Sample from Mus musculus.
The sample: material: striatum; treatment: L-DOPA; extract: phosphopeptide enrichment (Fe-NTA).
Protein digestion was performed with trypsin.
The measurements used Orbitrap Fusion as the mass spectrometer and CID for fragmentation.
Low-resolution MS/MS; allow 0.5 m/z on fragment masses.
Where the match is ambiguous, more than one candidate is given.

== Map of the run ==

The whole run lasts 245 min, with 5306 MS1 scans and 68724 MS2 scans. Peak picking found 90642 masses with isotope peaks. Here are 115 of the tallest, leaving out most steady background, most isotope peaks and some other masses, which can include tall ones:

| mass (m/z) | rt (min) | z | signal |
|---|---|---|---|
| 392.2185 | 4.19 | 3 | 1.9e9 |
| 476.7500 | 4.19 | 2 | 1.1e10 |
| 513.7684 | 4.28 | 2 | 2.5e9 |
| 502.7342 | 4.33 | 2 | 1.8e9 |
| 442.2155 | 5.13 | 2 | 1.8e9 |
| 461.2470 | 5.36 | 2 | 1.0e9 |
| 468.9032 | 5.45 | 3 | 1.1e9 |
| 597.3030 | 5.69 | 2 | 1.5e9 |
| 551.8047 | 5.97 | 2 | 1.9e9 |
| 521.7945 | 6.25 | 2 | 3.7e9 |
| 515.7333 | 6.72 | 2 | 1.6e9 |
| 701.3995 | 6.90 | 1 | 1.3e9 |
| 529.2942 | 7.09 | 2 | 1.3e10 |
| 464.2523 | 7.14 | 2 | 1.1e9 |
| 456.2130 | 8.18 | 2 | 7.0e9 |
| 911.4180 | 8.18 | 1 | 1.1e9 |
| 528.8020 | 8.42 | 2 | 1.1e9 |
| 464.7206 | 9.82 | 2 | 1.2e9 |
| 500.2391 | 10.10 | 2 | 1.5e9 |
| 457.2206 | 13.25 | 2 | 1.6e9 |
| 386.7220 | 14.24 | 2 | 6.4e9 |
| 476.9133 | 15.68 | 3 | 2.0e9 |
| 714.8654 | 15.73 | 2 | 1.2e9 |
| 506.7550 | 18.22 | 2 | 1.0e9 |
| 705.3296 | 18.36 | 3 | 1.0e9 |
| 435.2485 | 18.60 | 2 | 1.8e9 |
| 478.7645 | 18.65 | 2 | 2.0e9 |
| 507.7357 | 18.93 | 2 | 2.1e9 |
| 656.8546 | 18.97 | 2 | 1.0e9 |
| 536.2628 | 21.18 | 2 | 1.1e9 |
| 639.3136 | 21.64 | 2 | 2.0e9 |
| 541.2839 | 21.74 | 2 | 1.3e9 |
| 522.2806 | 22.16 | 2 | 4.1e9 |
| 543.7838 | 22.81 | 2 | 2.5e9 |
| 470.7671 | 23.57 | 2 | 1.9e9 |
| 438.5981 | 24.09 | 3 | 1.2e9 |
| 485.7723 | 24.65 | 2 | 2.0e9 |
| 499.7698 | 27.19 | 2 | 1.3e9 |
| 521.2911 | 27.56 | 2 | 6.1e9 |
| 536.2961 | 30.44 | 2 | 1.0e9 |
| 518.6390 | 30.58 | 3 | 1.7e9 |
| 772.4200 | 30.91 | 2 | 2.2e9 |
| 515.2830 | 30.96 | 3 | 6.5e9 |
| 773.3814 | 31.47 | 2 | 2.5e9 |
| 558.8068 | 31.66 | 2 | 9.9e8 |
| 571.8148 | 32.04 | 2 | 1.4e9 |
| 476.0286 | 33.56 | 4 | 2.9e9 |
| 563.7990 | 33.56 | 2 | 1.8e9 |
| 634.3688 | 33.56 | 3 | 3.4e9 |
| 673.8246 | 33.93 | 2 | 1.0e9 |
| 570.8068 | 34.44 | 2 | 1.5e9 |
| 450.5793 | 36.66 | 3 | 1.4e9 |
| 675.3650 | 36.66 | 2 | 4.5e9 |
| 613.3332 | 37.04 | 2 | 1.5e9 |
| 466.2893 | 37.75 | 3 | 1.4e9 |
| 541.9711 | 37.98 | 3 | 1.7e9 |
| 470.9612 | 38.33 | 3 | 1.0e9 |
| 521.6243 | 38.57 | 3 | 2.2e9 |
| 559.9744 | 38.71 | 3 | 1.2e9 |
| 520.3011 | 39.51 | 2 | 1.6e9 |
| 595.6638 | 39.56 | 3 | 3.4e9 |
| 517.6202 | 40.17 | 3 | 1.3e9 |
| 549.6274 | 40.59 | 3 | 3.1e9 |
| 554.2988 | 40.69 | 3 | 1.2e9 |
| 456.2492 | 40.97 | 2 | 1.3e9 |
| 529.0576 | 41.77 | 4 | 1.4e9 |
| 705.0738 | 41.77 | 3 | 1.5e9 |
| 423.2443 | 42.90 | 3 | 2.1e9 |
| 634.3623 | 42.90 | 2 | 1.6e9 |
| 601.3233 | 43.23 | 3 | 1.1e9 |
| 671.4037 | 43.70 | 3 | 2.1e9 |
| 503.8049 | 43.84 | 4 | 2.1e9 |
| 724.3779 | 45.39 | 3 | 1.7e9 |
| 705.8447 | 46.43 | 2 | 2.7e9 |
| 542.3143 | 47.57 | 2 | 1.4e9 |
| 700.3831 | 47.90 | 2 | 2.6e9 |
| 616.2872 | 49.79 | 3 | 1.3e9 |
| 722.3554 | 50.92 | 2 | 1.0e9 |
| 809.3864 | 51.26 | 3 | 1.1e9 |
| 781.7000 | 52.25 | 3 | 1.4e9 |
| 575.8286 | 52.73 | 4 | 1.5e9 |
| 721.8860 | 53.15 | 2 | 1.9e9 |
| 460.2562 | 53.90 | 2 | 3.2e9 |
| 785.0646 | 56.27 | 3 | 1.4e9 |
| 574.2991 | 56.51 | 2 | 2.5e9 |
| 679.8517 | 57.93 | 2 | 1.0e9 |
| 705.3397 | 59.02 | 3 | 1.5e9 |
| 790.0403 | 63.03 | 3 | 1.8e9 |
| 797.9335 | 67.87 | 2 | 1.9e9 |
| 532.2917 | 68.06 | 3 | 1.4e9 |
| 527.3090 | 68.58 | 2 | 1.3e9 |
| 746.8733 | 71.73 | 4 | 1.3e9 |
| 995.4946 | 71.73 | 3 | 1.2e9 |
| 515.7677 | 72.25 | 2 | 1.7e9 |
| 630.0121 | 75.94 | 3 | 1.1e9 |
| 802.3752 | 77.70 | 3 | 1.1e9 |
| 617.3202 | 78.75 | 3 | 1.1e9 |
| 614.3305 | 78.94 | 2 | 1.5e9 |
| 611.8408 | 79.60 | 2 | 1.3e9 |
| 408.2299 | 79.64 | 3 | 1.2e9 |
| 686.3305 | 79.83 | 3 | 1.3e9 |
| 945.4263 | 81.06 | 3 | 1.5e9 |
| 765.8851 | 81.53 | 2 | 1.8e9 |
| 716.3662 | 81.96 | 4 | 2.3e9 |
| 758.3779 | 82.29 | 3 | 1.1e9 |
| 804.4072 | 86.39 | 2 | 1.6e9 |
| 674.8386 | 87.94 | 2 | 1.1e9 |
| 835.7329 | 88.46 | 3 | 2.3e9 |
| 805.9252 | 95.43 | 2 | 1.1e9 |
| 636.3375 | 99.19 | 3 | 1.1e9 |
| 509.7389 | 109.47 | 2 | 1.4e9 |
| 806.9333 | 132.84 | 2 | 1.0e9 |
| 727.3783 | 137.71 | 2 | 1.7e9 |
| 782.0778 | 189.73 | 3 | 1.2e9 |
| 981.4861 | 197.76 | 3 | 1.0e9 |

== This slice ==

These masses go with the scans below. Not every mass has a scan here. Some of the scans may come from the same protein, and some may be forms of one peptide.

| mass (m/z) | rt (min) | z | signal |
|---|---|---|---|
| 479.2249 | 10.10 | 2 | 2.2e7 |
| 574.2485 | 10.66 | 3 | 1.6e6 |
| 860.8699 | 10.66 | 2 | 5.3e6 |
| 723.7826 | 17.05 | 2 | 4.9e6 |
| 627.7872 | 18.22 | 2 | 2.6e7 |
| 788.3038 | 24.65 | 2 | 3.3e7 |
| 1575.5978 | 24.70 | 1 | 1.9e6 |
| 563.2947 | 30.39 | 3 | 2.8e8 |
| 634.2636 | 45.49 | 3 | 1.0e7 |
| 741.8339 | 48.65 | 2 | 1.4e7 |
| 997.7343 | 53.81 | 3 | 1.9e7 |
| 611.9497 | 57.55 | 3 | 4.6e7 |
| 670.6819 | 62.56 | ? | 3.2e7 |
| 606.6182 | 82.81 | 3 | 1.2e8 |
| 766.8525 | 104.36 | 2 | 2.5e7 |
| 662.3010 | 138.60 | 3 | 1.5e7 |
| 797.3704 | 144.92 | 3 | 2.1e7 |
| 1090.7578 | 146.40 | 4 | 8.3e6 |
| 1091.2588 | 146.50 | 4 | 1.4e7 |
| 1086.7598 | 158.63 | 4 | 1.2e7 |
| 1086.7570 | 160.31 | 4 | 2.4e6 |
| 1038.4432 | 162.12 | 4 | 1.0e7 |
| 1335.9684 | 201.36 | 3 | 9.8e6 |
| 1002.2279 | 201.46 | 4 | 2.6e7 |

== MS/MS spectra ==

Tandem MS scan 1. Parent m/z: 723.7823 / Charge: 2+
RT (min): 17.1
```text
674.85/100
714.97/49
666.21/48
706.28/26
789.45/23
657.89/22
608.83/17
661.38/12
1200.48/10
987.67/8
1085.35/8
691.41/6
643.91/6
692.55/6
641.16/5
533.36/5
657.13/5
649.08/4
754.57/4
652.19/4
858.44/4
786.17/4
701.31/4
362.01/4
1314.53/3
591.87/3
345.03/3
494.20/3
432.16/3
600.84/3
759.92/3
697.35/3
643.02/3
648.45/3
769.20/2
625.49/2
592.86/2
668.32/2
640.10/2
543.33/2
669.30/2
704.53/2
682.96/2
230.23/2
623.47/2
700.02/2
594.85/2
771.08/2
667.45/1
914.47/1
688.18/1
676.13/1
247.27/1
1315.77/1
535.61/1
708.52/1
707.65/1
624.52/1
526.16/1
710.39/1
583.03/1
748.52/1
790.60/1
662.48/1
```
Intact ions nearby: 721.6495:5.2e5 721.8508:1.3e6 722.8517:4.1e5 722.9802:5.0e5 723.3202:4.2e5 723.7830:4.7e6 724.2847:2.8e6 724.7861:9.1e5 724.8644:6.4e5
Top candidate: [TMT6plex]-SDTQQS[Phospho]EDNN (0.99)
Protein: Ankyrin-2 (Ank2, Q8C8R3)
Peak assignments: 674.85 (p-H3PO4 2+); 714.97 (p-H2O 2+); 789.45 (b(5)); 657.89 (y(5) or b(9) 2+); 661.38 (b(4)); 1200.48 (b(8)); 987.67 (b(7)-H3PO4); 1085.35 (b(7)); 641.16 (y(5)-NH3); 533.36 (b(3)); 858.44 (b(6)-H3PO4); 786.17 (y(6)); 362.01 (y(3)); 1314.53 (b(9)); 345.03 (y(3)-NH3); 432.16 (b(2)); 769.20 (y(6)-NH3); 688.18 (y(6)-H3PO4); 790.60 (b(5) isotope); 662.48 (b(4) isotope)

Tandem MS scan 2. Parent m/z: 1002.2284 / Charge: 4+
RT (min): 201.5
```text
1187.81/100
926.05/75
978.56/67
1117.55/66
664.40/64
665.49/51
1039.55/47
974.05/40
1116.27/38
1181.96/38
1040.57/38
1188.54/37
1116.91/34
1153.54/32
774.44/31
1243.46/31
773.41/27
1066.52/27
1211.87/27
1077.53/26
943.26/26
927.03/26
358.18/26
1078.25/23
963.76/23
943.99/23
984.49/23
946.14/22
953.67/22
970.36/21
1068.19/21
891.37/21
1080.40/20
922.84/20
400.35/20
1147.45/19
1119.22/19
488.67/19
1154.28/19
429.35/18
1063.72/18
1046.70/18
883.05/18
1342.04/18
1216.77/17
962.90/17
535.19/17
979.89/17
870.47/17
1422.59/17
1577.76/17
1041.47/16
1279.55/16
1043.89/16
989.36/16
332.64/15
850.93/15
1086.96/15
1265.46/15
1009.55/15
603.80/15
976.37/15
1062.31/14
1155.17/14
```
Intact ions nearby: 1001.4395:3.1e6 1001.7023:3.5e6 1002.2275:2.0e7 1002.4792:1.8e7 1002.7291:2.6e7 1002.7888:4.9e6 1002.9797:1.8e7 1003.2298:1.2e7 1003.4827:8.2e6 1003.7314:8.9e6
Top candidate: [Acetyl]-MDSASQDINLNSPNK[TMT6plex]GVLS[Phospho]DFMTDVPVDPGVVHR (0.15); or [Acetyl]-MDSASQDINLNS[Phospho]PNK[TMT6plex]GVLSDFMTDVPVDPGVVHR (0.15); or [Acetyl]-MDS[Phospho]ASQDINLNSPNK[TMT6plex]GVLSDFMTDVPVDPGVVHR (0.10); or [Acetyl]-MDSASQDINLNSPNK[TMT6plex]GVLSDFMT[Phospho]DVPVDPGVVHR (0.05); or none of these (0.55)
The doubt is over which residue is modified.
Protein: Tumor protein D52-like 2 (Tpd52l2, A2AUD5), if the peptide is right
Peak assignments, assuming the first: 926.05 (y(23) 3+ or y(16) 2+); 1117.55 (b(10)); 664.40 (y(6)); 1039.55 (y(26) 3+); 1077.53 (y(27) 3+); 358.18 (b(3)-H2O); 943.99 (b(15) 2+); 976.37 (a(9))

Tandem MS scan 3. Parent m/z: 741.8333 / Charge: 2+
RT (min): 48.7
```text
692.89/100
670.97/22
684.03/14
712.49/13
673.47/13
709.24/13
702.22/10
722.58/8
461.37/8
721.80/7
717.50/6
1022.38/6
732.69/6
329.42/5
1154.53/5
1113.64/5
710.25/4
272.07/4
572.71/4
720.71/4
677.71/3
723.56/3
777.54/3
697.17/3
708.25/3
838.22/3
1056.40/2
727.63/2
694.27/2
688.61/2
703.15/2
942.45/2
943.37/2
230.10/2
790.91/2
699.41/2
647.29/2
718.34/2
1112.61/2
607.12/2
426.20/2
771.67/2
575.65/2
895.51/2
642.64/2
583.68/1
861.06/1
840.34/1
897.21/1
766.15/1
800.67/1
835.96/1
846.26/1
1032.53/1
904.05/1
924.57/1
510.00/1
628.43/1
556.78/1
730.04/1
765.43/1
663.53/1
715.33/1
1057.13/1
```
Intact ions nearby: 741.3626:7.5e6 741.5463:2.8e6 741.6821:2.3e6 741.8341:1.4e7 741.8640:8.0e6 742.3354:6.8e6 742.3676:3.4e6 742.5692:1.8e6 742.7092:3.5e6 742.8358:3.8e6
Top candidate: [TMT6plex]-VPC[Carbamidomethyl]GS[Phospho]PDGAASR (0.99)
Protein: Dapper homolog 3 (Dact3, Q0PHV7)
Peak assignments: 692.89 (p-H3PO4 2+); 712.49 (b(5)-H3PO4); 673.47 (y(7)); 461.37 (y(5)); 1022.38 (b(7)); 329.42 (b(1)); 1154.53 (y(11)); 924.57 (b(7)-H3PO4)

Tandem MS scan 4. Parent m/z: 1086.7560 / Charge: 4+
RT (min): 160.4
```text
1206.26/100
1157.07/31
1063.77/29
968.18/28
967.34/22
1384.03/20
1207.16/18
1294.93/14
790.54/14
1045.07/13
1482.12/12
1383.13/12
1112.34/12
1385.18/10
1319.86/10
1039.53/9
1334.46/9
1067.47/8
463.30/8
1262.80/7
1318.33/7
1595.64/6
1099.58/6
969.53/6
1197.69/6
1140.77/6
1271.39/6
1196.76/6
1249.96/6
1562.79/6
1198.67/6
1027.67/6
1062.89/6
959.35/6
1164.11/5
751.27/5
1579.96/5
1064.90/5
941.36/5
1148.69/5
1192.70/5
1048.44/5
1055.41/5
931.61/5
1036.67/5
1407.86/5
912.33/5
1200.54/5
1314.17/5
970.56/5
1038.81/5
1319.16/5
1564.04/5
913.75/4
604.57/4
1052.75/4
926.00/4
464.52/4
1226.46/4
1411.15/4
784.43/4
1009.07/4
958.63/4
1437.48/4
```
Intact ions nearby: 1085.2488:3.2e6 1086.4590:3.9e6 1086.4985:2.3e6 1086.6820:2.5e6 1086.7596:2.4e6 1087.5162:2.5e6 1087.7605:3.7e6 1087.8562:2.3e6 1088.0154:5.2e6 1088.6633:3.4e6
Top candidate: [TMT6plex]-YVSS[Phospho]DGTEK[TMT6plex]EEVTMQGMPQEPVNIEDGDNYSK[TMT6plex] (0.25); or [TMT6plex]-YVS[Phospho]SDGTEK[TMT6plex]EEVTMQGMPQEPVNIEDGDNYSK[TMT6plex] (0.25); or [TMT6plex]-YVSSDGTEK[TMT6plex]EEVT[Phospho]MQGMPQEPVNIEDGDNYSK[TMT6plex] (0.20); or [TMT6plex]-YVSSDGT[Phospho]EK[TMT6plex]EEVTMQGMPQEPVNIEDGDNYSK[TMT6plex] (0.10); or none of these (0.20)
The doubt is over which residue is modified.
Protein: Ankyrin-2 (Ank2, Q8C8R3)
Peak assignments, assuming the first: 1206.26 (b(17) 2+); 1157.07 (b(17)-H3PO4 2+); 967.34 (y(15) 2+); 790.54 (y(12) 2+); 1383.13 (b(20) 2+ or b(21)-H3PO4 2+); 1112.34 (b(15) 2+); 1334.46 (b(20)-H3PO4 2+); 463.30 (y(2)); 1140.77 (b(16) 2+); 1562.79 (y(12)-NH3); 1027.67 (y(7)); 1579.96 (y(12)); 1407.86 (b(9)-H3PO4); 912.33 (y(6))

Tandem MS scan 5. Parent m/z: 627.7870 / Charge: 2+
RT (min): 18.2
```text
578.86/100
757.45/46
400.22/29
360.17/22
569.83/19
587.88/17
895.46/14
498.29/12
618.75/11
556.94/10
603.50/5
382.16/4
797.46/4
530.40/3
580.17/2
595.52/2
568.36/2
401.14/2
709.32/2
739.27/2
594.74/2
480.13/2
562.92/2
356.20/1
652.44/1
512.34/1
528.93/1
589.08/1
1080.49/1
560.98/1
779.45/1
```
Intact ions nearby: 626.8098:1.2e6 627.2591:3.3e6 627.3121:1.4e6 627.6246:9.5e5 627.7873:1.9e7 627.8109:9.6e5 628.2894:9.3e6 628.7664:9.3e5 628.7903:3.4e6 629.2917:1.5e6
Top candidate: [TMT6plex]-TS[Phospho]PGGADGGAR (0.95)
Protein: Dapper homolog 3 (Dact3, Q0PHV7)
Peak assignments: 578.86 (p-H3PO4 2+); 757.45 (y(9)); 400.22 (b(2)-H3PO4); 360.17 (y(4)); 895.46 (b(7)); 498.29 (b(2)); 618.75 (p-H2O 2+); 603.50 (y(7)); 797.46 (b(7)-H3PO4); 595.52 (b(3)); 401.14 (b(2)-H3PO4 isotope)

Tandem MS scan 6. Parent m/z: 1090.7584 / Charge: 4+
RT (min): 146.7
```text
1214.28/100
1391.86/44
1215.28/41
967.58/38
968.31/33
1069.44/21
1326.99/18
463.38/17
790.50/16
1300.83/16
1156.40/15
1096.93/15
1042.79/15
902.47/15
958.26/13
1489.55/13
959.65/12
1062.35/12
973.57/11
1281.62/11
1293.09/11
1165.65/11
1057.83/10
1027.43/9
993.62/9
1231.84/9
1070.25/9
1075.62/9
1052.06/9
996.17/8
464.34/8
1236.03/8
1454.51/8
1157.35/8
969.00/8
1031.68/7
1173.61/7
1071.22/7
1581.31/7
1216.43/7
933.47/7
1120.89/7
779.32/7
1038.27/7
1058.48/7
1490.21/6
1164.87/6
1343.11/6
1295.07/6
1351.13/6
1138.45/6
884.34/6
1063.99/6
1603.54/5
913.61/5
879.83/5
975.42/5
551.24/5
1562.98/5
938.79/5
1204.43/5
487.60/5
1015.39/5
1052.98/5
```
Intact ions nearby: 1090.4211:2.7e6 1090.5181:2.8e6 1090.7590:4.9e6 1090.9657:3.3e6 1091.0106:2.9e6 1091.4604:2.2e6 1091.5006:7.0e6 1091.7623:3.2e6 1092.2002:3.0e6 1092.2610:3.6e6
Top candidate: [TMT6plex]-YVS[Phospho]SDGTEK[TMT6plex]EEVTMQGM[Oxidation]PQEPVNIEDGDNYSK[TMT6plex] (0.25); or [TMT6plex]-YVSSDGTEK[TMT6plex]EEVT[Phospho]MQGM[Oxidation]PQEPVNIEDGDNYSK[TMT6plex] (0.20); or [TMT6plex]-YVSS[Phospho]DGTEK[TMT6plex]EEVTMQGM[Oxidation]PQEPVNIEDGDNYSK[TMT6plex] (0.20); or [TMT6plex]-YVSSDGT[Phospho]EK[TMT6plex]EEVTMQGM[Oxidation]PQEPVNIEDGDNYSK[TMT6plex] (0.10); or none of these (0.25)
The doubt is over which residue is modified.
Protein: Ankyrin-2 (Ank2, Q8C8R3), if the peptide is right
Peak assignments, assuming the first: 1214.28 (b(17) 2+); 967.58 (y(15) 2+); 1069.44 (y(17) 2+); 1326.99 (b(19) 2+); 463.38 (y(2)); 790.50 (y(12) 2+); 1156.40 (y(8)); 1489.55 (b(22) 2+); 1027.43 (y(7)); 1157.35 (y(8) isotope); 933.47 (b(13)-H3PO4 2+); 1164.87 (b(17)-H3PO4 2+); 1138.45 (y(8)-H2O)

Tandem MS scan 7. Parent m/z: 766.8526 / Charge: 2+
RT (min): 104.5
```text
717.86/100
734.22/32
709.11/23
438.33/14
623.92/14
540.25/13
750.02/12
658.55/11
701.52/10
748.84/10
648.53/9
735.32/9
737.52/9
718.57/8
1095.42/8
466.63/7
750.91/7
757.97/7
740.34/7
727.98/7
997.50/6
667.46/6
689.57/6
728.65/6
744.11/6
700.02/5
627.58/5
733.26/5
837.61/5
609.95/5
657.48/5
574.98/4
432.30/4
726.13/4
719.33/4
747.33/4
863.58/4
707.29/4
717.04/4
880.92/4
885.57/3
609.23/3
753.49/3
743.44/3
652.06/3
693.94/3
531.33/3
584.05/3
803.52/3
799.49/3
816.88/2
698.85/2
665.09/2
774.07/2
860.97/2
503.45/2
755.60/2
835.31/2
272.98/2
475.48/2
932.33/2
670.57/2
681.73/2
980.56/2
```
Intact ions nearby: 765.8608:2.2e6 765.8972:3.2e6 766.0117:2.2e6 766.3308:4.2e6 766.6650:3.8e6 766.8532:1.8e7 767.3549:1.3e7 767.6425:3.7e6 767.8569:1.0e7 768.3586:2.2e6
Top candidate: [TMT6plex]-AHPLSQS[Phospho]FSSY (0.95)
Protein: Tumor protein D52-like 2 (Tpd52l2, A2AUD5)
Peak assignments: 717.86 (p-H3PO4 2+); 438.33 (b(2)); 623.92 (b(9)-H2O 2+); 540.25 (b(8)-H3PO4 2+); 648.53 (b(4)); 1095.42 (y(9)); 997.50 (y(9)-H3PO4); 863.58 (b(6))

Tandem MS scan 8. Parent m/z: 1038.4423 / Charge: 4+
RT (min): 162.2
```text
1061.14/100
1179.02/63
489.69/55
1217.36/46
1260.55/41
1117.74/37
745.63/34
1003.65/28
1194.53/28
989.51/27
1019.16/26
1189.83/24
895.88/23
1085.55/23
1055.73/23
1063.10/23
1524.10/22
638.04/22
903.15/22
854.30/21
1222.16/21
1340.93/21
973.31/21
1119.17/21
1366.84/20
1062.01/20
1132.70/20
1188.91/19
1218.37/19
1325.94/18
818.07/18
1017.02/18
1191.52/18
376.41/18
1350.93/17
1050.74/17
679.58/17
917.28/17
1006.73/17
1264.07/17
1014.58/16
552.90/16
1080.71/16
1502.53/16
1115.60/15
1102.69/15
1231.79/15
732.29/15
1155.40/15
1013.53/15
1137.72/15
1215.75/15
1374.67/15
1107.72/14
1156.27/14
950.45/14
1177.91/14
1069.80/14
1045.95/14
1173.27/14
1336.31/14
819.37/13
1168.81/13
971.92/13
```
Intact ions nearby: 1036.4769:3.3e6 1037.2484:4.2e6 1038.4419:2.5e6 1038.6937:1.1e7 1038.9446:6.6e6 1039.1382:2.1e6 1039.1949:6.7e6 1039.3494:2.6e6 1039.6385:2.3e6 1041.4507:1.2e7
Top candidate: [TMT6plex]-MES[Phospho]EAGADDSAEEGDLLDDDDNEDRGDDQLELK[TMT6plex] at M+1 (0.40); or [TMT6plex]-MESEAGADDS[Phospho]AEEGDLLDDDDNEDRGDDQLELK[TMT6plex] at M+1 (0.25); or none of these (0.35)
The doubt is over which residue is modified.
Protein: Heterogeneous nuclear ribonucleoproteins C1/C2 (Hnrnpc, Q9Z204), if the peptide is right
Peak assignments, assuming the first: 1061.14 (y(16) 2+); 1179.02 (b(20)-H2O 2+); 489.69 (y(2)); 1260.55 (y(20) 2+); 1117.74 (y(17) 2+); 745.63 (y(17) 3+); 1003.65 (y(15) 2+); 376.41 (y(1)); 1264.07 (y(32) 3+); 1502.53 (b(12) or b(25) 2+); 1231.79 (y(19) 2+)

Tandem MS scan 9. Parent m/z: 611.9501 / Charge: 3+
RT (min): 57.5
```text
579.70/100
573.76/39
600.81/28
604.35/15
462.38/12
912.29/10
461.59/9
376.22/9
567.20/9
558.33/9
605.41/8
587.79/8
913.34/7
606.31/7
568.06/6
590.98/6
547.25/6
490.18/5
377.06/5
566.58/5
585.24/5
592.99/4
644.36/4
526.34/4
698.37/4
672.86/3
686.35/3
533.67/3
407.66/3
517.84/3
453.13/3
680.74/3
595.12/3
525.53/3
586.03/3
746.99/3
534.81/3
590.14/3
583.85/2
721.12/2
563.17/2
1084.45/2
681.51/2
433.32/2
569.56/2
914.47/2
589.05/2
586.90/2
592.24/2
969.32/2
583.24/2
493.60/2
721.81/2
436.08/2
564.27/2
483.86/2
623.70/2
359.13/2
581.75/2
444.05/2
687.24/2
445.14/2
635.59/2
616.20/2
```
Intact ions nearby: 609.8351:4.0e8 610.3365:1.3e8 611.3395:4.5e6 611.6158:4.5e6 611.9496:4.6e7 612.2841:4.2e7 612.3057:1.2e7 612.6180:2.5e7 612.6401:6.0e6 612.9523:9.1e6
Top candidate: [TMT6plex]-SNS[Phospho]WQGNM[Oxidation]GGNK[TMT6plex] (0.70); or [TMT6plex]-S[Phospho]NSWQGNM[Oxidation]GGNK[TMT6plex] (0.30)
The doubt is over which residue is modified.
Protein: Disintegrin and metalloproteinase domain-containing protein 22 (Adam22, Q9R1V6)
Peak assignments, assuming the first: 579.70 (p-H3PO4 3+); 604.35 (y(4)); 912.29 (b(5)); 461.59 (y(7) 2+); 376.22 (y(1)); 567.20 (b(8)-H3PO4 2+); 913.34 (b(5) isotope); 547.25 (y(3)); 490.18 (y(2)); 686.35 (b(4)-H3PO4); 680.74 (b(11)-H3PO4 2+); 433.32 (y(6) 2+); 969.32 (b(6)); 623.70 (b(10)-H3PO4 2+); 687.24 (b(4)-H3PO4 isotope)

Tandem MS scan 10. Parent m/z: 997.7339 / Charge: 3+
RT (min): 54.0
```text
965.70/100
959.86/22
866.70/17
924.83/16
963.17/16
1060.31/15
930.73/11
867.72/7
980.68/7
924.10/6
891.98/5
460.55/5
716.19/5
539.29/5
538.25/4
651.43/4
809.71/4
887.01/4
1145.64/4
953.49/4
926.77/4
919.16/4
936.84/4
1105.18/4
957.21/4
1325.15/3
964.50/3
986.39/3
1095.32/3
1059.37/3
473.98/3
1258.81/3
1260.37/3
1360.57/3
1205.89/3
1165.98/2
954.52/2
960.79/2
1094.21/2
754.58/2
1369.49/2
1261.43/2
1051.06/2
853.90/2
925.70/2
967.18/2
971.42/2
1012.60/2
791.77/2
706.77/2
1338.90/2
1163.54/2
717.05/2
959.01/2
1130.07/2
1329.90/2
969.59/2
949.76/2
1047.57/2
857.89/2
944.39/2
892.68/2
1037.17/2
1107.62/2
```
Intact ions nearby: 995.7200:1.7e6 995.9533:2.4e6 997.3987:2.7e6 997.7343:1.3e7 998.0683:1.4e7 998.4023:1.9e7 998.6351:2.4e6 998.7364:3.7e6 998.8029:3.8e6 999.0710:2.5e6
Top candidate: [TMT6plex]-DDEK[TMT6plex]EPEEGEDDRDSANGEDDS[Phospho] (0.75); or [TMT6plex]-DDEK[TMT6plex]EPEEGEDDRDS[Phospho]ANGEDDS (0.15)
The doubt is over which residue is modified.
Protein: Heterogeneous nuclear ribonucleoproteins C1/C2 (Hnrnpc, Q9Z204)
Peak assignments, assuming the first: 866.70 (b(11) 2+); 924.10 (b(12) 2+); 460.55 (b(2)); 1145.64 (y(10)); 473.98 (b(4) 2+); 1047.57 (y(10)-H3PO4)

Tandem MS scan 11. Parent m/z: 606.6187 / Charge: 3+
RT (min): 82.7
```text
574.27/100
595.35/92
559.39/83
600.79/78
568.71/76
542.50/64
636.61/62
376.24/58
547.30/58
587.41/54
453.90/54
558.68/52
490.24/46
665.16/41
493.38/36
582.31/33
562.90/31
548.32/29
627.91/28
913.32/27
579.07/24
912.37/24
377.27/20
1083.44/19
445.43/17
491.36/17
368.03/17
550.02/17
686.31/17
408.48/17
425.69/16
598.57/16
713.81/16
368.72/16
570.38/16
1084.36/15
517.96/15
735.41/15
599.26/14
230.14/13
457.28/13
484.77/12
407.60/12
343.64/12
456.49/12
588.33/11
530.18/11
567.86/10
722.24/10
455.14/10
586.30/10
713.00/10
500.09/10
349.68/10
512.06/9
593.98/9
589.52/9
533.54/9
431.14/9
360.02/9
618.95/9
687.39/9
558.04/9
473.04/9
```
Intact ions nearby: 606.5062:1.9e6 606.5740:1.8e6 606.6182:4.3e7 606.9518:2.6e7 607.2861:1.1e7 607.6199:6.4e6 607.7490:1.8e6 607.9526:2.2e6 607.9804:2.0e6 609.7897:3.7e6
Top candidate: [TMT6plex]-SNS[Phospho]WQGNMGGNK[TMT6plex] (0.55); or [TMT6plex]-S[Phospho]NSWQGNMGGNK[TMT6plex] (0.45)
The doubt is over which residue is modified.
Protein: Disintegrin and metalloproteinase domain-containing protein 22 (Adam22, Q9R1V6)
Peak assignments, assuming the first: 574.27 (p-H3PO4 3+); 600.79 (p-H2O 3+); 542.50 (b(7) 2+); 636.61 (b(9) 2+); 376.24 (y(1)); 547.30 (y(3)); 587.41 (b(9)-H3PO4 2+); 453.90 (y(7) 2+); 558.68 (b(8)-H3PO4 2+); 490.24 (y(2)); 665.16 (b(10) 2+); 493.38 (b(7)-H3PO4 2+); 912.37 (b(5)); 377.27 (y(1) isotope); 1083.44 (b(7)); 491.36 (y(2) isotope); 686.31 (b(4)-H3PO4); 425.69 (y(6) 2+); 1084.36 (b(7) isotope); 517.96 (y(8) 2+); 735.41 (y(5)); 722.24 (b(11) 2+); 586.30 (y(4)-H2O); 713.00 (b(11)-H2O 2+); 431.14 (b(2)); 687.39 (b(4)-H3PO4 isotope)

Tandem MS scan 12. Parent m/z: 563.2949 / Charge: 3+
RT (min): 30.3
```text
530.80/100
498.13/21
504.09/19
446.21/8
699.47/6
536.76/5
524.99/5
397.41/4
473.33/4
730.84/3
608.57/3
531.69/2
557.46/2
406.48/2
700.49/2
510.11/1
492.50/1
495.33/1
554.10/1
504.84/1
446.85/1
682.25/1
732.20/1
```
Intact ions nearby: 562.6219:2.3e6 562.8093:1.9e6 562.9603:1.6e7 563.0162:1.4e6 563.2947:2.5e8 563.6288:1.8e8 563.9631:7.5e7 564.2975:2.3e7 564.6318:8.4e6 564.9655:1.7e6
Top candidate: unidentified

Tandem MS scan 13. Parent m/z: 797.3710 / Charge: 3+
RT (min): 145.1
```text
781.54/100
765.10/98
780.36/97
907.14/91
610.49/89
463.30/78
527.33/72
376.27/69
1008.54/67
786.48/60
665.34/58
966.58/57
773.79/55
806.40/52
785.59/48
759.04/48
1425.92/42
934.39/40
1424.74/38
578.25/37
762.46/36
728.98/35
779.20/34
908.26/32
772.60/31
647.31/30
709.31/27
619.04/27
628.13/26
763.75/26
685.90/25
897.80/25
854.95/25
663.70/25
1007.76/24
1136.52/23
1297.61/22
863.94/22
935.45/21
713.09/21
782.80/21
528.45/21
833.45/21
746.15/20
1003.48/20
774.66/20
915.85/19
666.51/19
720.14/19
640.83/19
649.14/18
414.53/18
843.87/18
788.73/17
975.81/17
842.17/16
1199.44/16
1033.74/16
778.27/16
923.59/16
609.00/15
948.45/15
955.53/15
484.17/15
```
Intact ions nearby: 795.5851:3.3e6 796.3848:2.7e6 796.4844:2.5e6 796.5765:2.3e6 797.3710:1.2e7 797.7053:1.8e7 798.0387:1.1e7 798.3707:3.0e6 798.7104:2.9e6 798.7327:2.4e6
Top candidate: [TMT6plex]-M[Oxidation]PQEPVNIEDGDNY[Phospho]SK[TMT6plex] (0.60); or [TMT6plex]-M[Oxidation]PQEPVNIEDGDNYS[Phospho]K[TMT6plex] (0.30)
The doubt is over which residue is modified.
Protein: Ankyrin-2 (Ank2, Q8C8R3)
Peak assignments, assuming the first: 463.30 (y(2)); 376.27 (y(1)); 578.25 (b(8) 2+); 619.04 (y(8) 2+); 1007.76 (y(15) 2+ or b(15) 2+); 1136.52 (b(8)-H2O); 955.53 (b(14)-H2O 2+)

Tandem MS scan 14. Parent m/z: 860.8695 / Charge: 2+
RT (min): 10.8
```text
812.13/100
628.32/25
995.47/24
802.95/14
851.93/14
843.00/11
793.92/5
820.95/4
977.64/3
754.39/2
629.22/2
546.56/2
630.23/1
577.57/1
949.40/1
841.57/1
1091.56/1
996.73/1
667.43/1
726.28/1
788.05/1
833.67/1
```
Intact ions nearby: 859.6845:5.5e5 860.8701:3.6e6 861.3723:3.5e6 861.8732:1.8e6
Top candidate: [TMT6plex]-GGTGGS[Phospho]PGSSSSSGSSR (0.85); or [TMT6plex]-GGT[Phospho]GGSPGSSSSSGSSR (0.05)
The doubt is over which residue is modified.
Protein: Protein phosphatase 1 regulatory subunit 14C (Ppp1r14c, Q8R4S0)
Peak assignments, assuming the first: 812.13 (p-H3PO4 2+); 628.32 (b(6)-H3PO4); 995.47 (y(11)); 851.93 (p-H2O 2+); 977.64 (y(11)-H2O); 754.39 (y(8)); 629.22 (b(6)-H3PO4 isotope)

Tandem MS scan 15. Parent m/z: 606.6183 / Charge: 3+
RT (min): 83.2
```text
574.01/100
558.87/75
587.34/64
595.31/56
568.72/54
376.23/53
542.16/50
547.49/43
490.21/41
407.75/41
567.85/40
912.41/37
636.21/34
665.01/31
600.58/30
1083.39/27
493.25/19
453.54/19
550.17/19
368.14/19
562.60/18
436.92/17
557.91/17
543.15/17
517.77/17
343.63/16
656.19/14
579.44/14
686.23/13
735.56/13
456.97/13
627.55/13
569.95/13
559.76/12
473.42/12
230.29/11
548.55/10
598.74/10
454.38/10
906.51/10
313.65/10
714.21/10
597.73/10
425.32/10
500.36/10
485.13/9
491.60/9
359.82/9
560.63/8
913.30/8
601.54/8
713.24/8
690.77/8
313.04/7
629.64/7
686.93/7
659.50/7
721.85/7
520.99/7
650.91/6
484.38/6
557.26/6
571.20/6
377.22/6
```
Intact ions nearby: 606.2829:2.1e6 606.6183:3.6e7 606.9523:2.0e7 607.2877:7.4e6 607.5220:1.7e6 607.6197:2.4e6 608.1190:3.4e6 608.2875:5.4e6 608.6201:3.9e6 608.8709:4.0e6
Top candidate: [TMT6plex]-S[Phospho]NSWQGNMGGNK[TMT6plex] (0.65); or [TMT6plex]-SNS[Phospho]WQGNMGGNK[TMT6plex] (0.30)
The doubt is over which residue is modified.
Protein: Disintegrin and metalloproteinase domain-containing protein 22 (Adam22, Q9R1V6)
Peak assignments, assuming the first: 574.01 (p-H3PO4 3+); 558.87 (b(8)-H3PO4 2+); 587.34 (b(9)-H3PO4 2+ or y(4)-NH3); 376.23 (y(1)); 542.16 (b(7) 2+); 547.49 (y(3)); 490.21 (y(2)); 912.41 (b(5)); 636.21 (b(9) 2+); 665.01 (b(10) 2+); 600.58 (p-H2O 3+); 1083.39 (b(7)); 493.25 (b(7)-H3PO4 2+ or b(2)-H2O); 368.14 (y(5) 2+); 517.77 (y(8) 2+); 686.23 (b(4)-H3PO4); 735.56 (y(5)); 548.55 (y(3) isotope); 598.74 (b(8)-H2O 2+); 906.51 (y(7)); 425.32 (y(6) 2+); 500.36 (b(3)-H3PO4); 485.13 (b(6) 2+); 913.30 (b(5) isotope); 721.85 (b(11) 2+); 377.22 (y(1) isotope)

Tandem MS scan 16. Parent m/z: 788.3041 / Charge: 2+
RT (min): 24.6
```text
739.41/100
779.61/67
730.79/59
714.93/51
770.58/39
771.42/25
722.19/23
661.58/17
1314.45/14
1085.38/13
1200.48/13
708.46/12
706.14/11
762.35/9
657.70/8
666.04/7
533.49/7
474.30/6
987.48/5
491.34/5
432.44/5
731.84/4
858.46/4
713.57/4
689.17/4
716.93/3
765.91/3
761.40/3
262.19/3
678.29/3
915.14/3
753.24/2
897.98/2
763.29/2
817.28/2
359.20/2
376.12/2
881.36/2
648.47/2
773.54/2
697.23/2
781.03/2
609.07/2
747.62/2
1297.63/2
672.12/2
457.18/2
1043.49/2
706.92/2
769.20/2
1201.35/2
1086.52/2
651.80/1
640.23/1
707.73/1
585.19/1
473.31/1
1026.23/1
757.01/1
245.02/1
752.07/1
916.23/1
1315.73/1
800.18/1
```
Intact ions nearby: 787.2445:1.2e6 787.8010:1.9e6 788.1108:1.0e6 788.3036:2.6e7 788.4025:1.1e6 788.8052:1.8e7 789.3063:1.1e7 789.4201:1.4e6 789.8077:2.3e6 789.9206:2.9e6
Against scan 1, this peptide measures about 129.04 Da heavier. Shared peaks include scan 1's b(2), b(3), b(4), b(7), b(8) and b(9). Shifted by that mass: that scan's y(3) to 491.34 (y(4) here).
Top candidate: [TMT6plex]-SDTQQS[Phospho]EDNNE (0.99)
Protein: Ankyrin-2 (Ank2, Q8C8R3)
Peak assignments: 739.41 (p-H3PO4 2+); 779.61 (p-H2O 2+); 661.58 (b(4)); 1314.45 (b(9)); 1085.38 (b(7)); 1200.48 (b(8)); 533.49 (b(3)); 474.30 (y(4)-NH3); 987.48 (b(7)-H3PO4); 491.34 (y(4)); 432.44 (b(2)); 858.46 (b(6)-H3PO4); 262.19 (y(2)); 817.28 (y(7)-H3PO4); 359.20 (y(3)-NH3); 376.12 (y(3)); 1201.35 (b(8) isotope); 1086.52 (b(7) isotope)

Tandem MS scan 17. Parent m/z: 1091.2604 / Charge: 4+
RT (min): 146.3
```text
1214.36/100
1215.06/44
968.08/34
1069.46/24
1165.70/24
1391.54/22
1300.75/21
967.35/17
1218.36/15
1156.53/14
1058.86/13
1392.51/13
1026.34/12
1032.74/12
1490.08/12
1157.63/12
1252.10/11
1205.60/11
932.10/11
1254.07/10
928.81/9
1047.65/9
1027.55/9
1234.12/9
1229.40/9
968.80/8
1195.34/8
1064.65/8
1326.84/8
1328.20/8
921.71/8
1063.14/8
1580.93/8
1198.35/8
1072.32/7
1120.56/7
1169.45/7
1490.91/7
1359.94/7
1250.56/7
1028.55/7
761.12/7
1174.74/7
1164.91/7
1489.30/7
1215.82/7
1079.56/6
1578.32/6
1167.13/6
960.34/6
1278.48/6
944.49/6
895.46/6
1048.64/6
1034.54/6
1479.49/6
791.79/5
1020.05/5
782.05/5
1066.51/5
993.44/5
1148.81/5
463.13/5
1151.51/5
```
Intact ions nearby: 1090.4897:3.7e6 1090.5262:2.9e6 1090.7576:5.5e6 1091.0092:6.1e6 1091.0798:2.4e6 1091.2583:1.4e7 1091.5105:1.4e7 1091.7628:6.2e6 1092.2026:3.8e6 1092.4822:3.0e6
Top candidate: [TMT6plex]-YVS[Phospho]SDGTEK[TMT6plex]EEVTMQGM[Oxidation]PQEPVNIEDGDNYSK[TMT6plex] at M+2 (0.25); or [TMT6plex]-YVSS[Phospho]DGTEK[TMT6plex]EEVTMQGM[Oxidation]PQEPVNIEDGDNYSK[TMT6plex] at M+2 (0.25); or [TMT6plex]-YVSSDGTEK[TMT6plex]EEVT[Phospho]MQGM[Oxidation]PQEPVNIEDGDNYSK[TMT6plex] at M+2 (0.10); or [TMT6plex]-YVSSDGT[Phospho]EK[TMT6plex]EEVTMQGM[Oxidation]PQEPVNIEDGDNYSK[TMT6plex] at M+2 (0.10); or none of these (0.30)
The doubt is over which residue is modified.
Protein: Ankyrin-2 (Ank2, Q8C8R3), if the peptide is right
Peak assignments, assuming the first: 1214.36 (b(17) 2+); 1069.46 (y(17) 2+); 1391.54 (b(20) 2+); 967.35 (y(15) 2+); 1156.53 (y(8)); 1157.63 (y(8) isotope); 932.10 (b(12) 2+); 1326.84 (b(19) 2+); 1063.14 (b(15)-H3PO4 2+); 1164.91 (b(17)-H3PO4 2+); 1489.30 (b(22) 2+); 895.46 (y(6)-NH3); 463.13 (y(2))

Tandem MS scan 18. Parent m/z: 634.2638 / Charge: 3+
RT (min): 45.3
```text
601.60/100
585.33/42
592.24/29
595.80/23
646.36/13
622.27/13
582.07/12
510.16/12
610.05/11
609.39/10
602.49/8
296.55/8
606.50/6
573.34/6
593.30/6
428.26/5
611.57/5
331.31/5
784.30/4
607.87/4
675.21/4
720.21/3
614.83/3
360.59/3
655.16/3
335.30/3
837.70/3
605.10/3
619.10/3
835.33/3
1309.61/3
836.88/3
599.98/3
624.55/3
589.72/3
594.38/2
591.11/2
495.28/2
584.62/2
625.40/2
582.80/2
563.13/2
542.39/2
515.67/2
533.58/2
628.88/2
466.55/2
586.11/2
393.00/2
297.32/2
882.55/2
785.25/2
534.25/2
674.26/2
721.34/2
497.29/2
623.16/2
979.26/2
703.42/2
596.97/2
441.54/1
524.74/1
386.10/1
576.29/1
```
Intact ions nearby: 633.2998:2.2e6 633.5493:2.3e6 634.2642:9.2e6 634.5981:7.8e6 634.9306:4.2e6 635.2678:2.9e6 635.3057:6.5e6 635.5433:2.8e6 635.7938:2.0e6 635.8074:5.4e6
Top candidate: [TMT6plex]-TPGTDT[Phospho]PSDQPC[Carbamidomethyl]C[Carbamidomethyl]R (0.90); or [TMT6plex]-TPGT[Phospho]DTPSDQPC[Carbamidomethyl]C[Carbamidomethyl]R (0.05)
The doubt is over which residue is modified.
Protein: SH3-domain GRB2-like 3 (Sh3gl3, A0A0R4J0B8)
Peak assignments, assuming the first: 601.60 (p-H3PO4 3+); 592.24 (y(4)); 646.36 (b(10)-H2O 2+); 582.07 (b(9)-H2O 2+); 510.16 (y(8) 2+); 609.39 (y(10)-H3PO4 2+); 606.50 (b(10)-H3PO4 2+); 593.30 (y(4) isotope); 428.26 (b(2)); 331.31 (b(1)); 720.21 (y(5)); 335.30 (y(2)); 835.33 (y(6)); 1309.61 (b(10)); 495.28 (y(3)); 542.39 (b(9)-H3PO4 2+); 721.34 (y(5) isotope)

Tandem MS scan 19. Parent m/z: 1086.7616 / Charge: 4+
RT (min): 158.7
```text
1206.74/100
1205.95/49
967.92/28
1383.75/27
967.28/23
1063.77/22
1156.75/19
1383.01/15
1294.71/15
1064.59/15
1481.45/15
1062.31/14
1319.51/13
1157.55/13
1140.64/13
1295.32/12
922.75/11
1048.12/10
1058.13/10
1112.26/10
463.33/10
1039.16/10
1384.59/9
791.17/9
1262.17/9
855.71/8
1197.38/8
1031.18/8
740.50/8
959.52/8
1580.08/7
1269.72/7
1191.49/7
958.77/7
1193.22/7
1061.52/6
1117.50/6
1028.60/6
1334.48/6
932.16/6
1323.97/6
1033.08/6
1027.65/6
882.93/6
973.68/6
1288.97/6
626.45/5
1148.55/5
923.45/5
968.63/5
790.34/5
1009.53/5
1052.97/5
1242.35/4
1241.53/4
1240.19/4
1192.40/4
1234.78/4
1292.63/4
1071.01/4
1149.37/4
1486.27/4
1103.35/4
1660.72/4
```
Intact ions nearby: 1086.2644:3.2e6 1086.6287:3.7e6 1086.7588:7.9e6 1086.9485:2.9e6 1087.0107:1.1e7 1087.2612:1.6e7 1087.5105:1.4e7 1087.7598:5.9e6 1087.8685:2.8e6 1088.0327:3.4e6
Top candidate: [TMT6plex]-YVSS[Phospho]DGTEK[TMT6plex]EEVTMQGMPQEPVNIEDGDNYSK[TMT6plex] (0.30); or [TMT6plex]-YVS[Phospho]SDGTEK[TMT6plex]EEVTMQGMPQEPVNIEDGDNYSK[TMT6plex] (0.30); or [TMT6plex]-Y[Phospho]VSSDGTEK[TMT6plex]EEVTMQGMPQEPVNIEDGDNYSK[TMT6plex] (0.25); or [TMT6plex]-YVSSDGT[Phospho]EK[TMT6plex]EEVTMQGMPQEPVNIEDGDNYSK[TMT6plex] (0.10)
The doubt is over which residue is modified.
Protein: Ankyrin-2 (Ank2, Q8C8R3)
Peak assignments, assuming the first: 1205.95 (b(18)-H3PO4 2+ or b(17) 2+); 967.92 (y(15) 2+); 1383.75 (y(10)); 1156.75 (y(8)); 1383.01 (b(21)-H3PO4 2+ or b(20) 2+); 1481.45 (b(22) 2+); 1157.55 (y(8) isotope); 1140.64 (b(16) 2+); 1048.12 (b(14) 2+); 1112.26 (b(15) 2+); 463.33 (y(2)); 1384.59 (y(10) isotope); 855.71 (y(5)); 740.50 (y(4)); 1061.52 (y(17) 2+); 1334.48 (b(20)-H3PO4 2+); 932.16 (b(12) 2+); 1033.08 (y(16) 2+); 1027.65 (y(7)); 626.45 (y(3)); 1148.55 (b(8)); 1009.53 (y(7)-H2O); 1149.37 (b(8) isotope)

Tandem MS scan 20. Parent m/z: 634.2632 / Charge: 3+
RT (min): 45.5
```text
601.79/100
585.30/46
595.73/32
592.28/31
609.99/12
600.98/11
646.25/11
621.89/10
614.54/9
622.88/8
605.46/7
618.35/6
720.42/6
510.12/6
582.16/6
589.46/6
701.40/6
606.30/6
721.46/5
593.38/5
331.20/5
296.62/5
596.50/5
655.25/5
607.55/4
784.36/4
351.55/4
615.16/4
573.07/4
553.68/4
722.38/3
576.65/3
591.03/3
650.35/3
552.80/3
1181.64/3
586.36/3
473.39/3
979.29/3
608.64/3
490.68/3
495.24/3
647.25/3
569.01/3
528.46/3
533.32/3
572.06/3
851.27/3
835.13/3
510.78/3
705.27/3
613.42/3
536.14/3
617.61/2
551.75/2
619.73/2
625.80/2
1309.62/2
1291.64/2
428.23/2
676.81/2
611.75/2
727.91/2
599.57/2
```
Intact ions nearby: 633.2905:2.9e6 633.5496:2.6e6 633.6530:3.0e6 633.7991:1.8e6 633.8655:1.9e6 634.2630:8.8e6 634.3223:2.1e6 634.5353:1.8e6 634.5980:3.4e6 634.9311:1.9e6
The same precursor as scan 18 and at about the same time. Shared peaks include scan 18's b(1), b(2), b(10), y(3), y(4) and y(5).
Top candidate: [TMT6plex]-TPGTDT[Phospho]PSDQPC[Carbamidomethyl]C[Carbamidomethyl]R (0.95)
Protein: SH3-domain GRB2-like 3 (Sh3gl3, A0A0R4J0B8)
Peak assignments: 601.79 (p-H3PO4 3+); 592.28 (y(4)); 600.98 (y(9) 2+); 646.25 (b(10)-H2O 2+); 720.42 (y(5)); 701.40 (b(5)); 593.38 (y(4) isotope); 331.20 (b(1)); 1181.64 (b(9)); 495.24 (y(3)); 551.75 (y(9)-H3PO4 2+); 1309.62 (b(10)); 428.23 (b(2))

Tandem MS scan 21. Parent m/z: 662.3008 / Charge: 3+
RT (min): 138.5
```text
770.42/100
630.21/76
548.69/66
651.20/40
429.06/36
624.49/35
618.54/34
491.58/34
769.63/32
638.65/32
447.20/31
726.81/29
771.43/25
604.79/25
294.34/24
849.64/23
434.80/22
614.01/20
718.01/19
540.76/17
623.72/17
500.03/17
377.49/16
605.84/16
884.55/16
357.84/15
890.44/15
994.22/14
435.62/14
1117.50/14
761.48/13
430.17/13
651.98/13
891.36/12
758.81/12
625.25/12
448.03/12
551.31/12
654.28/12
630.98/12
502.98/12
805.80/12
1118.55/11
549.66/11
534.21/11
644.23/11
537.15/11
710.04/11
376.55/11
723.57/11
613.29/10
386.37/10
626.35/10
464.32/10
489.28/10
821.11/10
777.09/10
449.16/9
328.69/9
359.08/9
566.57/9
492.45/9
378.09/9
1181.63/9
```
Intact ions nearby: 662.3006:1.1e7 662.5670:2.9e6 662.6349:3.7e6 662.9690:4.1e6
Top candidate: [Acetyl]-MDSASQDINLNS[Phospho]PNK[TMT6plex] (0.99)
Protein: Tumor protein D52-like 2 (Tpd52l2, A2AUD5)
Peak assignments: 548.69 (y(7) 2+); 651.20 (b(12)-H3PO4 2+); 429.06 (b(4)-H2O); 491.58 (y(6) 2+); 769.63 (y(11) 2+); 447.20 (b(4)); 604.79 (y(8) 2+); 294.34 (y(3) 2+); 434.80 (y(5) 2+); 890.44 (b(8)); 1117.50 (b(10)); 430.17 (b(4)-H2O isotope); 448.03 (b(4) isotope); 502.98 (b(9) 2+); 805.80 (y(12) 2+ or b(14) 2+); 1118.55 (b(10) isotope); 534.21 (b(5)); 644.23 (b(6)-H2O); 777.09 (b(7))

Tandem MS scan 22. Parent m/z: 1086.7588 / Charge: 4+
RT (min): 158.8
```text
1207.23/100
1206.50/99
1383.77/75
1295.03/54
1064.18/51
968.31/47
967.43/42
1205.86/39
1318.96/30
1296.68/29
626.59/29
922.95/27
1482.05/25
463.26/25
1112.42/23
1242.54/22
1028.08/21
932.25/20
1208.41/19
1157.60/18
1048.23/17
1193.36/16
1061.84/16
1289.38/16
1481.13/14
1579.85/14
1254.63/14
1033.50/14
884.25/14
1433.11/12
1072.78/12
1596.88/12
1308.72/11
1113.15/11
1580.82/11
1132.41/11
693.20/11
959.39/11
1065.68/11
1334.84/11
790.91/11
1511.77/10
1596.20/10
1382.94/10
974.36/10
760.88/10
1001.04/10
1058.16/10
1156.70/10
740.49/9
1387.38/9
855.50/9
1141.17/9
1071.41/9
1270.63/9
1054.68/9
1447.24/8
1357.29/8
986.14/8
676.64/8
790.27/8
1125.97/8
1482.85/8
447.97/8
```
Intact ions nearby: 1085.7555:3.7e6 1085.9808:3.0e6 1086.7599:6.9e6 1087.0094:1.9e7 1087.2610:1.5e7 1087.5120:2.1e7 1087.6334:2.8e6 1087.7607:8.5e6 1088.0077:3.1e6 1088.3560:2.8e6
Top candidate: [TMT6plex]-Y[Phospho]VSSDGTEK[TMT6plex]EEVTMQGMPQEPVNIEDGDNYSK[TMT6plex] (0.25); or [TMT6plex]-YVS[Phospho]SDGTEK[TMT6plex]EEVTMQGMPQEPVNIEDGDNYSK[TMT6plex] (0.25); or [TMT6plex]-YVSS[Phospho]DGTEK[TMT6plex]EEVTMQGMPQEPVNIEDGDNYSK[TMT6plex] (0.20); or [TMT6plex]-YVSSDGTEK[TMT6plex]EEVT[Phospho]MQGMPQEPVNIEDGDNYSK[TMT6plex] (0.10); or none of these (0.20)
The doubt is over which residue is modified.
Protein: Ankyrin-2 (Ank2, Q8C8R3), if the peptide is right
Peak assignments, assuming the first: 1206.50 (b(17) 2+); 1383.77 (y(10)); 967.43 (y(15) 2+); 1318.96 (b(19) 2+); 626.59 (y(3)); 463.26 (y(2)); 1112.42 (b(15) 2+); 932.25 (b(12) 2+); 1048.23 (b(14) 2+); 1061.84 (y(17) 2+); 1481.13 (b(22) 2+); 1579.85 (y(12)); 1254.63 (b(18) 2+); 1580.82 (y(12) isotope); 1156.70 (y(8)); 740.49 (y(4)); 855.50 (y(5)); 790.27 (y(12) 2+); 1125.97 (y(18) 2+); 447.97 (y(6)-H2O 2+)

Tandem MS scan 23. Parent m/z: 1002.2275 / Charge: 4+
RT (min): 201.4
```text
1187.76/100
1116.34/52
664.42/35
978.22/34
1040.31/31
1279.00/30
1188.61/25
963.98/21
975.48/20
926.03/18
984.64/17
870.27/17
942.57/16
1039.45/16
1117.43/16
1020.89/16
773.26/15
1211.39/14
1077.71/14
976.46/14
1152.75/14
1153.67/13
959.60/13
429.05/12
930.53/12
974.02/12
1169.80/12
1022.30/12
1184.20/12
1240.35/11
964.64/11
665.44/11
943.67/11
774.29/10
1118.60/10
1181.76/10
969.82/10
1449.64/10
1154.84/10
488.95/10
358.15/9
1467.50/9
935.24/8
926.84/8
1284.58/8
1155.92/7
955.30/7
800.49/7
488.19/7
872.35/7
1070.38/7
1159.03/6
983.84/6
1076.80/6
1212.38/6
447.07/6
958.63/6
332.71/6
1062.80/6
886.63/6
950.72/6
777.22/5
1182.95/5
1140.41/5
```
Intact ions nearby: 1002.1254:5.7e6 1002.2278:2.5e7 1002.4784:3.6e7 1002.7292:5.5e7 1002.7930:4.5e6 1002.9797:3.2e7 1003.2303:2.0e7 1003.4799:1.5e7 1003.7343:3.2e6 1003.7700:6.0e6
Top candidate: [Acetyl]-MDSASQDINLNS[Phospho]PNK[TMT6plex]GVLSDFMTDVPVDPGVVHR (0.85); or none of these (0.15)
Protein: Tumor protein D52-like 2 (Tpd52l2, A2AUD5)
Peak assignments: 664.42 (y(6)); 978.22 (p-H3PO4 4+); 975.48 (y(9)); 926.03 (y(23) 3+); 870.27 (y(22) 3+); 942.57 (y(17) 2+); 1020.89 (y(19) 2+); 976.46 (y(9) isotope); 429.05 (b(4)-H2O); 665.44 (y(6) isotope); 358.15 (b(3)-H2O); 1467.50 (b(25)-H3PO4 2+ or a(13)); 935.24 (b(15)-H3PO4 2+); 488.19 (y(9) 2+); 872.35 (b(8)-H2O); 447.07 (b(4)); 332.71 (y(6) 2+); 777.22 (b(7))

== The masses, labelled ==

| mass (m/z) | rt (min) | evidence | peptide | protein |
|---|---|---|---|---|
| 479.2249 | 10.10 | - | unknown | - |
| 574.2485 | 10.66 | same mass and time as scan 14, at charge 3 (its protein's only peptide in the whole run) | [TMT6plex]-GGTGGS[Phospho]PGSSSSSGSSR (site uncertain) | Ppp1r14c (rests on one peptide) |
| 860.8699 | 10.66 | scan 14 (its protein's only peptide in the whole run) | [TMT6plex]-GGTGGS[Phospho]PGSSSSSGSSR (site uncertain) | Ppp1r14c (rests on one peptide) |
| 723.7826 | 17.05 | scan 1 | [TMT6plex]-SDTQQS[Phospho]EDNN | Ank2 |
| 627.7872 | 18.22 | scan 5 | [TMT6plex]-TS[Phospho]PGGADGGAR | Dact3 |
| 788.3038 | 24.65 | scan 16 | [TMT6plex]-SDTQQS[Phospho]EDNNE | Ank2 |
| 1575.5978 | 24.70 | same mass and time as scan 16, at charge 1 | [TMT6plex]-SDTQQS[Phospho]EDNNE | Ank2 |
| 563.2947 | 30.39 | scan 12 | unknown | - |
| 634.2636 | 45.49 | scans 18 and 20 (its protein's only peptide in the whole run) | [TMT6plex]-TPGTDT[Phospho]PSDQPC[Carbamidomethyl]C[Carbamidomethyl]R | Sh3gl3 (rests on one peptide) |
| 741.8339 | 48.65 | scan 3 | [TMT6plex]-VPC[Carbamidomethyl]GS[Phospho]PDGAASR | Dact3 |
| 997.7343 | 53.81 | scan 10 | [TMT6plex]-DDEK[TMT6plex]EPEEGEDDRDSANGEDDS[Phospho] (site uncertain) | Hnrnpc |
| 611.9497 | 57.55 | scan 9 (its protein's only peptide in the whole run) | [TMT6plex]-SNS[Phospho]WQGNM[Oxidation]GGNK[TMT6plex] (site uncertain) | Adam22 (rests on one peptide) |
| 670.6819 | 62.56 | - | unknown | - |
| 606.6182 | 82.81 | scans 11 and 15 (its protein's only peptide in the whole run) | [TMT6plex]-S[Phospho]NSWQGNMGGNK[TMT6plex] (site uncertain) | Adam22 (rests on one peptide) |
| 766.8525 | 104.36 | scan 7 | [TMT6plex]-AHPLSQS[Phospho]FSSY | Tpd52l2 |
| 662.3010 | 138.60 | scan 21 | [Acetyl]-MDSASQDINLNS[Phospho]PNK[TMT6plex] | Tpd52l2 |
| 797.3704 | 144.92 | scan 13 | [TMT6plex]-M[Oxidation]PQEPVNIEDGDNY[Phospho]SK[TMT6plex] (site uncertain) | Ank2 |
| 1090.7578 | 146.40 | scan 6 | [TMT6plex]-YVS[Phospho]SDGTEK[TMT6plex]EEVTMQGM[Oxidation]PQEPVNIEDGDNYSK[TMT6plex] (only a guess) | Ank2, if the peptide is right |
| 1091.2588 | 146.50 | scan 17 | [TMT6plex]-YVS[Phospho]SDGTEK[TMT6plex]EEVTMQGM[Oxidation]PQEPVNIEDGDNYSK[TMT6plex] at M+2 (only a guess) | Ank2, if the peptide is right |
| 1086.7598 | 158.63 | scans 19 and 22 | [TMT6plex]-YVSS[Phospho]DGTEK[TMT6plex]EEVTMQGMPQEPVNIEDGDNYSK[TMT6plex] (site uncertain) | Ank2 |
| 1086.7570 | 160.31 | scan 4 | [TMT6plex]-YVSS[Phospho]DGTEK[TMT6plex]EEVTMQGMPQEPVNIEDGDNYSK[TMT6plex] (site uncertain) | Ank2 |
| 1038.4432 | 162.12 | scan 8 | [TMT6plex]-MES[Phospho]EAGADDSAEEGDLLDDDDNEDRGDDQLELK[TMT6plex] at M+1 (only a guess) | Hnrnpc, if the peptide is right |
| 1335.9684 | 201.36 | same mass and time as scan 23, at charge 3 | [Acetyl]-MDSASQDINLNS[Phospho]PNK[TMT6plex]GVLSDFMTDVPVDPGVVHR | Tpd52l2 |
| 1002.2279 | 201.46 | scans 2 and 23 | [Acetyl]-MDSASQDINLNS[Phospho]PNK[TMT6plex]GVLSDFMTDVPVDPGVVHR | Tpd52l2 |

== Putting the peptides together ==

- Scans 1, 4, 13, 16 and 19: 4 peptides of Ankyrin-2 (Ank2, Q8C8R3). These scans cover residues 3848-3879 and 3888-3898 of its 3898 residues. Scans 6, 17 and 22 may belong here too.
- Scans 3 and 5: 2 peptides of Dapper homolog 3 (Dact3, Q0PHV7). These scans cover residues 233-244 and 267-277 of its 610 residues.
- Scans 7, 21 and 23: 3 peptides of Tumor protein D52-like 2 (Tpd52l2, A2AUD5). These scans cover residues 1-34 and 160-170 of its 229 residues. Scan 2 may belong here too.